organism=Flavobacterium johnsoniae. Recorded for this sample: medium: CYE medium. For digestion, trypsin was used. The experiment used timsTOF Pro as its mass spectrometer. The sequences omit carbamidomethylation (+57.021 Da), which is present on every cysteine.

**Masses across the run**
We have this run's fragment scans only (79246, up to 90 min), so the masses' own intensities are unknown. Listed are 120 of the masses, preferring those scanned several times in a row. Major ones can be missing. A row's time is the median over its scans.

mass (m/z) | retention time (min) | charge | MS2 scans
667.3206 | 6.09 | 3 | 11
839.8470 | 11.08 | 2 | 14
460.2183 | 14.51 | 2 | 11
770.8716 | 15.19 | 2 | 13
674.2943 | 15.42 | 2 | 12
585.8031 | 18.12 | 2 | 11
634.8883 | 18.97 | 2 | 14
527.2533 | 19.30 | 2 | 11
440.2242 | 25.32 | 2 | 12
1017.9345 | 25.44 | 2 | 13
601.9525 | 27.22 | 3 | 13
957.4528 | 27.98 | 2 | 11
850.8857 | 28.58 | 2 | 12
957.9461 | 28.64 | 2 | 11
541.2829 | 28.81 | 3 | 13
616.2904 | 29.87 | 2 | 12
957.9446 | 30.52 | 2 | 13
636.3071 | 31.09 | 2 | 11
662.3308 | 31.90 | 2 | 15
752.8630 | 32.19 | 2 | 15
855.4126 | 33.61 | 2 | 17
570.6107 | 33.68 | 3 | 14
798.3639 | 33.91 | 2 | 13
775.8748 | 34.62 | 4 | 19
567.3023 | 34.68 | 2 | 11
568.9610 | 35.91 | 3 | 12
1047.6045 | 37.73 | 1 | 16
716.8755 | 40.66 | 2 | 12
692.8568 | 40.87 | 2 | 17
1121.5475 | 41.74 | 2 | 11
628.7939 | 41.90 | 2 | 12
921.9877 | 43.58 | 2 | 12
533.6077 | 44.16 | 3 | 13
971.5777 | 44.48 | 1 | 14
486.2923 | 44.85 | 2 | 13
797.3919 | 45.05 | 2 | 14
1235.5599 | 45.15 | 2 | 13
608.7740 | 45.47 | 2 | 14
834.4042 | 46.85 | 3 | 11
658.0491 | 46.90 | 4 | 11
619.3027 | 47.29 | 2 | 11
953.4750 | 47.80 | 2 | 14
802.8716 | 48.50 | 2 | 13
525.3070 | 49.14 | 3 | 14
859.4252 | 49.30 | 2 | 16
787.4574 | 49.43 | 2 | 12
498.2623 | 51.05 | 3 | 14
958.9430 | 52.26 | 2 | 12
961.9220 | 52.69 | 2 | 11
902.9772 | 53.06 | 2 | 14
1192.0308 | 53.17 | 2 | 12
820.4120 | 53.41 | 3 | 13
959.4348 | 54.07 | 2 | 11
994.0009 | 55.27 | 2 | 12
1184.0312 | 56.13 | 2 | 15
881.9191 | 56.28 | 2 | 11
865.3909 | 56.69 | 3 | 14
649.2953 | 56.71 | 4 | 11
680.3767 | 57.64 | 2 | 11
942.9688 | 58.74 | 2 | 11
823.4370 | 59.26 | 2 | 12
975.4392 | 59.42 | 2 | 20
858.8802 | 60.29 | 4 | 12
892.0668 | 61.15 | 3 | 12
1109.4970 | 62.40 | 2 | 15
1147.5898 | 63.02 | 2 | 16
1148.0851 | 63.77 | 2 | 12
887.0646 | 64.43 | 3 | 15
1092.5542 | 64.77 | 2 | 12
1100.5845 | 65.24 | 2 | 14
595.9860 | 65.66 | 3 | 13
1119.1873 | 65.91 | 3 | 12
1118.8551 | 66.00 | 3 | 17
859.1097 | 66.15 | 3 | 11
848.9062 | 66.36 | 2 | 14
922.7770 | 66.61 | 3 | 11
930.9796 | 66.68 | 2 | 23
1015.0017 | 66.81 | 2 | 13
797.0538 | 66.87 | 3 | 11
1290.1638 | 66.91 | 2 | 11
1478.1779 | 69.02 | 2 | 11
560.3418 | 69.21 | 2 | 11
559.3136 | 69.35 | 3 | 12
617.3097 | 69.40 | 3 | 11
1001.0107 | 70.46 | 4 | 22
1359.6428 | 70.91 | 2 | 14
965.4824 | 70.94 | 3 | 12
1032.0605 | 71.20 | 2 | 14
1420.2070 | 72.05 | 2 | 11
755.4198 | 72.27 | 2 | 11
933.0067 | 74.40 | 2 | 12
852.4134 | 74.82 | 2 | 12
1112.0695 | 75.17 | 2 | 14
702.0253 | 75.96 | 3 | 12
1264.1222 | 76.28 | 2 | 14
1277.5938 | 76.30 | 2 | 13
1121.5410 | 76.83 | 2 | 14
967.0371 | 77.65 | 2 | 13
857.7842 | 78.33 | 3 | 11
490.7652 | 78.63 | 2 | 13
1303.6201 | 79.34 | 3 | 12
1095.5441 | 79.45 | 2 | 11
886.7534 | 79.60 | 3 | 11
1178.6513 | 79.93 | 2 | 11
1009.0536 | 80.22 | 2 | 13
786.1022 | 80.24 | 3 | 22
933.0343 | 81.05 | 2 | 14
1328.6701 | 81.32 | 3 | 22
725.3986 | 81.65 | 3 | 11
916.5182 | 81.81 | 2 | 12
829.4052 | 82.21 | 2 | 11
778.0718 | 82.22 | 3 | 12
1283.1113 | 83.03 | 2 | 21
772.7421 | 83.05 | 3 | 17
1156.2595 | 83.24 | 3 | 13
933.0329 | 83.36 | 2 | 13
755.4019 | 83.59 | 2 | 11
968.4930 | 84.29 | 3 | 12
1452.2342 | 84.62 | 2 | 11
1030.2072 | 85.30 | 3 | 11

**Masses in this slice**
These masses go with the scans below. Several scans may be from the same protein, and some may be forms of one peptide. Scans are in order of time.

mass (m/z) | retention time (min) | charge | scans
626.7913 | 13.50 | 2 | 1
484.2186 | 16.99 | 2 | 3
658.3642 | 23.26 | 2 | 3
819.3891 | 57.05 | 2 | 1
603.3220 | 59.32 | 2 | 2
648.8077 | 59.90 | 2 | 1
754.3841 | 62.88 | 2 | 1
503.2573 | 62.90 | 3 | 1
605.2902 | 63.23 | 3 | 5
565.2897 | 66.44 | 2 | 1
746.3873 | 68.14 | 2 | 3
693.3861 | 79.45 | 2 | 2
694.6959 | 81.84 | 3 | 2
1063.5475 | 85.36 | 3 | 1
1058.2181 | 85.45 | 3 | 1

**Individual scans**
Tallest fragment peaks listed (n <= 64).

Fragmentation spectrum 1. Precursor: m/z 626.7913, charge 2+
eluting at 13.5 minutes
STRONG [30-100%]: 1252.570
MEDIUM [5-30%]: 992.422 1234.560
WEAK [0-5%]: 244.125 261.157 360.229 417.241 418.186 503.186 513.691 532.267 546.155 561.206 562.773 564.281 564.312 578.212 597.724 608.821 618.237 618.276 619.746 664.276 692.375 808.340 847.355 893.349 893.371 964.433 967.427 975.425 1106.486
Possible sequences:
  ERCDAGFGVNK (0.99)
Fragment annotation: y2 at 261.157; y3 at 360.229; y4 at 417.241; y5 at 564.312; y7 at 692.375; y9 at 967.427; b4 at 561.206; b8 at 893.349; b9 at 992.422; b10 at 1106.486; y2-NH3 at 244.125; a3 at 418.186; a9 at 964.433; parent-NH3++ at 618.276; parent at 1252.570

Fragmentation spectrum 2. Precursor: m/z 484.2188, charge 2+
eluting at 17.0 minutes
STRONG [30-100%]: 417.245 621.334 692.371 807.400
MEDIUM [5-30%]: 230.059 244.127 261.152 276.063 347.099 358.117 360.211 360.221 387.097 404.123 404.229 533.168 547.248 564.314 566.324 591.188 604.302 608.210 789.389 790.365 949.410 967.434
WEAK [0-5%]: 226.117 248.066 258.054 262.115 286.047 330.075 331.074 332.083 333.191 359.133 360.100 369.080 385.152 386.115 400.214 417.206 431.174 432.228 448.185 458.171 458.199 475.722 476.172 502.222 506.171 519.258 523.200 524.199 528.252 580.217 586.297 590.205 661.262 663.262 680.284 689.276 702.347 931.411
Relative to scan 1, this peptide measures about 285.14 Da lighter. Shared peaks include that scan's y2, y3, y4, y5 and y7. Shifted by that mass: that scan's b4 to 276.063 (b2 here), b8 to 608.210 (b6 here).
Possible sequences:
  CDAGFGVNK (0.99)
Fragment annotation: y2 at 261.152; y3 at 360.221; y4 at 417.245; y5 at 564.314; y6 at 621.334; y7 at 692.371; y8 at 807.400; b2 at 276.063; b3 at 347.099; b4 at 404.123; b6 at 608.210; y2-NH3 at 244.127; y4-NH3 at 400.214; y6-NH3 at 604.302; y8-H2O at 789.389; y8-NH3 at 790.365; b2-H2O at 258.054; b4-H2O at 386.115; b6-H2O at 590.205; b7-H2O at 689.276; a2 at 248.066; a6 at 580.217

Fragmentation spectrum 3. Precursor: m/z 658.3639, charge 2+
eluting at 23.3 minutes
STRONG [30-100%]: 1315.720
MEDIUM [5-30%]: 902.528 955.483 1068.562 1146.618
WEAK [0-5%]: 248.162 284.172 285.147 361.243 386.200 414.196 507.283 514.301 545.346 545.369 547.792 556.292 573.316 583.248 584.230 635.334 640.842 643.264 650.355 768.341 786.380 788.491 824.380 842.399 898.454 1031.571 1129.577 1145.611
Possible sequences:
  GLNENDKALITK (0.99)
Fragment annotation: y2 at 248.162; y3 at 361.243; y5 at 545.369; y7 at 788.491; y8 at 902.528; y9 at 1031.571; y10 at 1145.611; y10++ at 573.316; b4 at 414.196; b6 at 643.264; b8 at 842.399; b9 at 955.483; b10 at 1068.562; y9-H2O++ at 507.283; b8-H2O at 824.380; a4 at 386.200; parent at 1315.720

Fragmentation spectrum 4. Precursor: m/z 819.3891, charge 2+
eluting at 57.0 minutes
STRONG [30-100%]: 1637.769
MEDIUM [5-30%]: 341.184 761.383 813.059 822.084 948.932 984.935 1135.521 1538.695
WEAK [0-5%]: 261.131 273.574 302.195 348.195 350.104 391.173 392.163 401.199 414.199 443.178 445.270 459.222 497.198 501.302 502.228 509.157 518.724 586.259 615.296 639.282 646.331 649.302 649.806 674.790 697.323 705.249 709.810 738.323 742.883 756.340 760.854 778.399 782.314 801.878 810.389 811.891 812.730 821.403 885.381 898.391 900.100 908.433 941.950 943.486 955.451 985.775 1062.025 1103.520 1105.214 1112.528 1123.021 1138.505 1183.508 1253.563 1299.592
Possible sequences:
  VPGSPYEFN(deam)QELEK (0.25)
Fragment annotation: y5 at 646.331; y6 at 761.383; y7 at 908.433; y10++ at 649.302; y13 at 1538.695; b4 at 341.184; y9-NH3 at 1183.508; y13-H2O++ at 760.854; parent-H2O++ at 810.389; parent at 1637.769; y10++ isotope at 649.806

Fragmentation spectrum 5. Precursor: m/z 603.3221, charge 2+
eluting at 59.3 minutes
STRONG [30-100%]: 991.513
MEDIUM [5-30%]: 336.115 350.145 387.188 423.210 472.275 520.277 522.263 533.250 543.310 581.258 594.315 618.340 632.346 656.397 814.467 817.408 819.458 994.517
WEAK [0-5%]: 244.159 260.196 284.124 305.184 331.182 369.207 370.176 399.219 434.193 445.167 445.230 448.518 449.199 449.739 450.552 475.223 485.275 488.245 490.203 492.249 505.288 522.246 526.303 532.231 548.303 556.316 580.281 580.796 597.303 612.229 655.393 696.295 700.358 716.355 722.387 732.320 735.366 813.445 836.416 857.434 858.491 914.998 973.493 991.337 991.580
Possible sequences:
  TIGDYLAPDIK (0.99)
Fragment annotation: y2 at 260.196; y4 at 472.275; y5 at 543.310; y6 at 656.397; y7 at 819.458; y9 at 991.513; b4 at 387.188; y9-H2O at 973.493; b5-H2O at 532.231; b7-H2O at 716.355; parent-H2O++ at 594.315; int APD at 284.124; int IGDY at 449.199

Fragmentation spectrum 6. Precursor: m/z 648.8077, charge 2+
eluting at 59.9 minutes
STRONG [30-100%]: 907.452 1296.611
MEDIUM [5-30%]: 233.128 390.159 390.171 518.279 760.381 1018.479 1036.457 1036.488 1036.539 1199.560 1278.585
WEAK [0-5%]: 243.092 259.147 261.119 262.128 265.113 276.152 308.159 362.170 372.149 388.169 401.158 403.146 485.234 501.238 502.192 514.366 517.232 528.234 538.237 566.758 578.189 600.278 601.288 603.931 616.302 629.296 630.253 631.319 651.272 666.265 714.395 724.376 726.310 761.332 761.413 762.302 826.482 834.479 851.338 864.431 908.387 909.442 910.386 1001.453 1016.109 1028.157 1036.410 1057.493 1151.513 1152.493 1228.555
Possible sequences:
  PYEFNQELEK (0.99)
Fragment annotation: y2 at 276.152; y4 at 518.279; y6 at 760.381; y7 at 907.452; y8 at 1036.488; y9 at 1199.560; y9++ at 600.278; b2 at 261.119; b3 at 390.171; b5 at 651.272; b7 at 908.387; y8-H2O at 1018.479; b3-H2O at 372.149; b6-H2O at 761.332; b6-NH3 at 762.302; a2 at 233.128; a3 at 362.170; parent at 1296.611; int NQEL at 485.234

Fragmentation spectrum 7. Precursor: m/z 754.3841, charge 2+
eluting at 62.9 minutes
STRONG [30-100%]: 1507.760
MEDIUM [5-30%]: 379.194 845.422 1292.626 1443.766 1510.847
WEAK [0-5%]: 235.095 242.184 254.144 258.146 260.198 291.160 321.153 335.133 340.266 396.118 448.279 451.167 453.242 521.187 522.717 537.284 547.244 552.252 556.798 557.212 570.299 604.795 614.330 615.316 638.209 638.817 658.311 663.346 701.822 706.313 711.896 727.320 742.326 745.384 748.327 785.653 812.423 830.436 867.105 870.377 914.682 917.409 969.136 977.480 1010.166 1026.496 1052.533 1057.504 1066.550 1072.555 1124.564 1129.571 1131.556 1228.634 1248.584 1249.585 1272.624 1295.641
Possible sequences:
  SKYGNLFQM(ox)YLK (0.99)
Fragment annotation: y2 at 260.198; y4 at 570.299; y6 at 845.422; y8 at 1072.555; y9 at 1129.571; y10 at 1292.626; b3 at 379.194; b6 at 663.346; b10 at 1248.584; y2-H2O at 242.184; y10-CH4SO at 1228.634; parent-H2O++ at 745.384; parent at 1507.760; b10 isotope at 1249.585

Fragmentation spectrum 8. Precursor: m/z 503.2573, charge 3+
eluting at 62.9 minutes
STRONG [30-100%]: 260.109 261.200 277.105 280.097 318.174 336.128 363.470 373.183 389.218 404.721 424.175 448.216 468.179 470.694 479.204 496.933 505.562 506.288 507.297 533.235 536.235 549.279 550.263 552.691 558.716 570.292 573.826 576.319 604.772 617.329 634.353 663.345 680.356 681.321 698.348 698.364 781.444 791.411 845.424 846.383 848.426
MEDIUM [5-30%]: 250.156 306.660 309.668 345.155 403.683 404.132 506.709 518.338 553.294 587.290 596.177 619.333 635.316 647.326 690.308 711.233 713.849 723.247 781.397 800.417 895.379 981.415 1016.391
The same neutral mass as scan 7, in a different charge state and at about the same time. Shared peaks include scan 7's b6, y4 and y6.
Possible sequences:
  SKYGNLFQM(ox)YLK (0.90)
Fragment annotation: y4 at 570.292; y5 at 698.348; y6 at 845.424; b5 at 550.263; b6 at 663.345; b11++ at 681.321; y5-CH4SO at 634.353; b5-NH3 at 533.235

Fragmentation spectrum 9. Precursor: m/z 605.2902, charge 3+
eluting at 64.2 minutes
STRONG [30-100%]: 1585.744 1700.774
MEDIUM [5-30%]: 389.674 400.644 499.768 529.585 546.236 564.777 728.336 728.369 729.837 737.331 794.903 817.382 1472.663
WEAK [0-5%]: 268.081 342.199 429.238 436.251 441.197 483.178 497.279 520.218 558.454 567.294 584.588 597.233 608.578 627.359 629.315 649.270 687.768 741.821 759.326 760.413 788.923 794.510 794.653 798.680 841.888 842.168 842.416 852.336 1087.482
Possible sequences: unassigned

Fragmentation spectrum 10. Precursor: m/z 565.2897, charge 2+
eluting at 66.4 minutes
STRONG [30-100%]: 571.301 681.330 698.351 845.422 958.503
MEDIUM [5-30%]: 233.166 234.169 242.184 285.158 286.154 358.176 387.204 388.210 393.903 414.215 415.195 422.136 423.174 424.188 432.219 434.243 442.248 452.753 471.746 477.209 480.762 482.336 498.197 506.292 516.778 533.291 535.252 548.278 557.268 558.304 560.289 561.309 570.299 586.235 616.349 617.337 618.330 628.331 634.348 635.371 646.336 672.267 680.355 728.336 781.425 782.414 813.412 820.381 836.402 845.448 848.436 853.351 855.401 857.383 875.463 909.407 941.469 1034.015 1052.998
Relative to scan 8, this peptide measures about 378.19 Da lighter. Shared peaks include that scan's y4, y5 and y6. Moved by the same mass: that scan's b6 to 285.158 (b3 here).
Possible sequences:
  GNLFQM(ox)YLK (0.95)
Fragment annotation: y4 at 570.299; y5 at 698.351; y6 at 845.422; y7 at 958.503; b3 at 285.158; b4 at 432.219; b5 at 560.289; y2-H2O at 242.184; y5-NH3 at 681.330; y6-CH4SO at 781.425; y7-NH3 at 941.469; b4-H2O at 414.215; b4-NH3 at 415.195; b7-NH3 at 853.351; parent-CH4SO++ at 533.291; int M(ox)YL at 424.188; int FQM(ox)Y at 586.235

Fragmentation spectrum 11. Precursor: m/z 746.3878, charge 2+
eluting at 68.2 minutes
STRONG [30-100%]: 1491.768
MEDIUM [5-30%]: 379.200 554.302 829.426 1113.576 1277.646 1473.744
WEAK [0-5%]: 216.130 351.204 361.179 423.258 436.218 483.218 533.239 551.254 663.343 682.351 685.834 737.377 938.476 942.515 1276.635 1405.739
Against scan 8, the neutral mass is about 15.99 Da lighter. Recurring here: that scan's b6. Shifted by that mass: that scan's y4 to 554.302, y5 to 682.351, y6 to 829.426.
Possible sequences:
  SKYGNLFQMYLK (0.99)
Fragment annotation: y3 at 423.258; y4 at 554.302; y5 at 682.351; y6 at 829.426; y7 at 942.515; y9 at 1113.576; y10 at 1276.635; b3 at 379.200; b4 at 436.218; b6 at 663.343; b8 at 938.476; b5-NH3 at 533.239; a3 at 351.204; parent-H2O++ at 737.377; parent at 1491.768

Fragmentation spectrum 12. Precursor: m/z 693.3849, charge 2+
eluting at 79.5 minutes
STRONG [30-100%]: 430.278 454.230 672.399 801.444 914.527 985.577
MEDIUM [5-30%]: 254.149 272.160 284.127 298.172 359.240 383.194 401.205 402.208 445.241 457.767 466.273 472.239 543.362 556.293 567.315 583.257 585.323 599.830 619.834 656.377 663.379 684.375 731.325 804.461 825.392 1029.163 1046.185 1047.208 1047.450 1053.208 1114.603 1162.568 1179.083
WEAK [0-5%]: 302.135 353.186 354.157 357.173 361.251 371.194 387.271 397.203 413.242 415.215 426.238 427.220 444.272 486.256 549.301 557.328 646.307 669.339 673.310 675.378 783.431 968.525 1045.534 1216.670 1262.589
Possible sequences:
  GLTEAIEEIAALR (0.99)
Fragment annotation: y3 at 359.240; y4 at 430.278; y5 at 543.362; y6 at 672.399; y7 at 801.444; y8 at 914.527; y8++ at 457.767; y9 at 985.577; y10 at 1114.603; b3 at 272.160; b4 at 401.205; b5 at 472.239; b6 at 585.323; y7-H2O at 783.431; y10-NH3++ at 549.301; b3-H2O at 254.149; b4-H2O at 383.194; b5-H2O at 454.230; b6-H2O at 567.315; b8-H2O at 825.392; a6 at 557.328; parent-H2O++ at 684.375; int TEA at 302.135; int LTEA at 415.215

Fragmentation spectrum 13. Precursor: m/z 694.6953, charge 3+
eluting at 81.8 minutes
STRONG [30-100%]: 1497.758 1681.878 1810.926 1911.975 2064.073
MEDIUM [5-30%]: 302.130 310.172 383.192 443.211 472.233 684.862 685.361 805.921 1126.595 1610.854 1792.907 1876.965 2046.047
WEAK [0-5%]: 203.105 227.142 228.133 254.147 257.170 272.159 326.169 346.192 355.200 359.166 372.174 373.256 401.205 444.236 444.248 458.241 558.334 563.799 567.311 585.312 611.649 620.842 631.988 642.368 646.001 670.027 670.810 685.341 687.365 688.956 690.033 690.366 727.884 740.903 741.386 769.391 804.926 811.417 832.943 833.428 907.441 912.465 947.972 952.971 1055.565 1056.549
Against scan 12, this peptide measures about 696.31 Da heavier. Shared peaks include scan 12's b3, b4 and b5. Moved by the same mass, divided by the ion's charge: scan 12's y3 to 1055.565 (y8 here), y4 to 1126.595 (y9 here), y7 to 1497.758 (y12 here), y8 to 1610.854 (y13 here), y8++ to 805.921 (y13++ here).
Possible sequences:
  GLTEAIEEIAALREEFYK (0.99)
Fragment annotation: y2 at 310.172; y8 at 1055.565; y9 at 1126.595; y9++ at 563.799; y11++ at 684.862; y12 at 1497.758; y13 at 1610.854; y13++ at 805.921; y14 at 1681.878; y15 at 1810.926; y16 at 1911.975; b3 at 272.159; b4 at 401.205; b5 at 472.233; y14-NH3++ at 832.943; y15-H2O at 1792.907; y16-NH3++ at 947.972; b3-H2O at 254.147; b4-H2O at 383.192; b6-H2O at 567.311; a5 at 444.248; int IEE at 372.174; int EAIE at 443.211; y11++ isotope at 685.361

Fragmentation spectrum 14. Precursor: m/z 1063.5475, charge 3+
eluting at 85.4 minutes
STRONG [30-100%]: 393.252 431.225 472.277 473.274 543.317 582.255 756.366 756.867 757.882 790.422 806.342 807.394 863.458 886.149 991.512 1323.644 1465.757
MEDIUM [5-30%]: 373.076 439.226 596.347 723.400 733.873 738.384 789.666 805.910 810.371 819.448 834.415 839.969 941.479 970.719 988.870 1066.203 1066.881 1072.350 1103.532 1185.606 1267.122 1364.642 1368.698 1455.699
Compared with scan 5, this peptide measures about 1982.99 Da heavier. The peaks in common include scan 5's y4, y5, y7 and y9.
Possible sequences:
  LGASALM(ox)QGLADGYFVLPYTIGDYLAPDIK (0.60)
Fragment annotation: y4 at 472.277; y5 at 543.317; y7 at 819.448; y9 at 991.512; y12 at 1368.698; y13 at 1465.757; b14 at 1364.642; b10-NH3 at 941.479; int VLPY at 473.274

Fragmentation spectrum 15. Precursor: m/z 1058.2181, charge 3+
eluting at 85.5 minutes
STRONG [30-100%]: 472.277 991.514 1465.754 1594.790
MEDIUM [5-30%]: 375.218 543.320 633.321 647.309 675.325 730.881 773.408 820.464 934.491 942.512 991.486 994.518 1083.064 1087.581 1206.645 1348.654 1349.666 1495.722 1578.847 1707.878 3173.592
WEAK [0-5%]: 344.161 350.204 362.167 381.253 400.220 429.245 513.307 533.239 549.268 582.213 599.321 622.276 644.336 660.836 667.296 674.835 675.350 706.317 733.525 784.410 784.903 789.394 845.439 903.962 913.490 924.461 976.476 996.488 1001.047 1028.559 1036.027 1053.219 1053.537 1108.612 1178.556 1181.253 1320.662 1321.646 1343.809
Against scan 5, the neutral mass is about 1967.00 Da heavier. Recurring here: that scan's y4, y5 and y9.
Possible sequences:
  LGASALMQGLADGYFVLPYTIGDYLAPDIK (0.90)
Fragment annotation: y3 at 375.218; y4 at 472.277; y5 at 543.320; y8 at 934.491; y9 at 991.514; y13 at 1465.754; y14 at 1578.847; y17++ at 994.518; b5 at 400.220; b6 at 513.307; b7 at 644.336; b10 at 942.512; b14 at 1348.654; b15 at 1495.722; b16 at 1594.790; b17 at 1707.878; y10-NH3 at 1087.581; y24-H2O++ at 1321.646; a14 at 1320.662; b14 isotope at 1349.666

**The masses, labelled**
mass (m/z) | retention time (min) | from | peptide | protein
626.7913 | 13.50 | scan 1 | ERCDAGFGVNK | succinate dehydrogenase (A0A1M5S6G5)
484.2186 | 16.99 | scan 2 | CDAGFGVNK | succinate dehydrogenase (A0A1M5S6G5)
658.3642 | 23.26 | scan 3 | GLNENDKALITK | succinate dehydrogenase (A0A1M5S6G5)
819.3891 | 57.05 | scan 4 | VPGSPYEFN(deam)QELEK (only a guess) | succinate dehydrogenase (A0A1M5S6G5), if the peptide is right
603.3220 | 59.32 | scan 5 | TIGDYLAPDIK | succinate dehydrogenase (A0A1M5S6G5)
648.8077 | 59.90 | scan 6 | PYEFNQELEK | succinate dehydrogenase (A0A1M5S6G5)
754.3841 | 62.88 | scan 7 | SKYGNLFQM(ox)YLK | succinate dehydrogenase (A0A1M5S6G5)
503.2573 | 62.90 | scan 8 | SKYGNLFQM(ox)YLK | succinate dehydrogenase (A0A1M5S6G5)
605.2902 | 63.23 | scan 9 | unlabelled | -
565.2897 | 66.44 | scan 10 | GNLFQM(ox)YLK | succinate dehydrogenase (A0A1M5S6G5)
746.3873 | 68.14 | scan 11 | SKYGNLFQMYLK | succinate dehydrogenase (A0A1M5S6G5)
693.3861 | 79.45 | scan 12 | GLTEAIEEIAALR | succinate dehydrogenase (A0A1M5S6G5)
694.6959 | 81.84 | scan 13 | GLTEAIEEIAALREEFYK | succinate dehydrogenase (A0A1M5S6G5)
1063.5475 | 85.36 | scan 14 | LGASALM(ox)QGLADGYFVLPYTIGDYLAPDIK (uncertain) | succinate dehydrogenase (A0A1M5S6G5), if the peptide is right
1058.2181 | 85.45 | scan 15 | LGASALMQGLADGYFVLPYTIGDYLAPDIK | succinate dehydrogenase (A0A1M5S6G5)

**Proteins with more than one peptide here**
- Scans 1, 2, 3, 5, 6, 7, 8, 10, 11, 12, 13 and 15: 10 peptides of succinate dehydrogenase (SAMN05444388_109143, A0A1M5S6G5). These scans cover residues 346-356, 381-392, 400-411, 464-493, 550-567 and 575-584 of its 666 residues. Scans 4 and 14 may belong here too.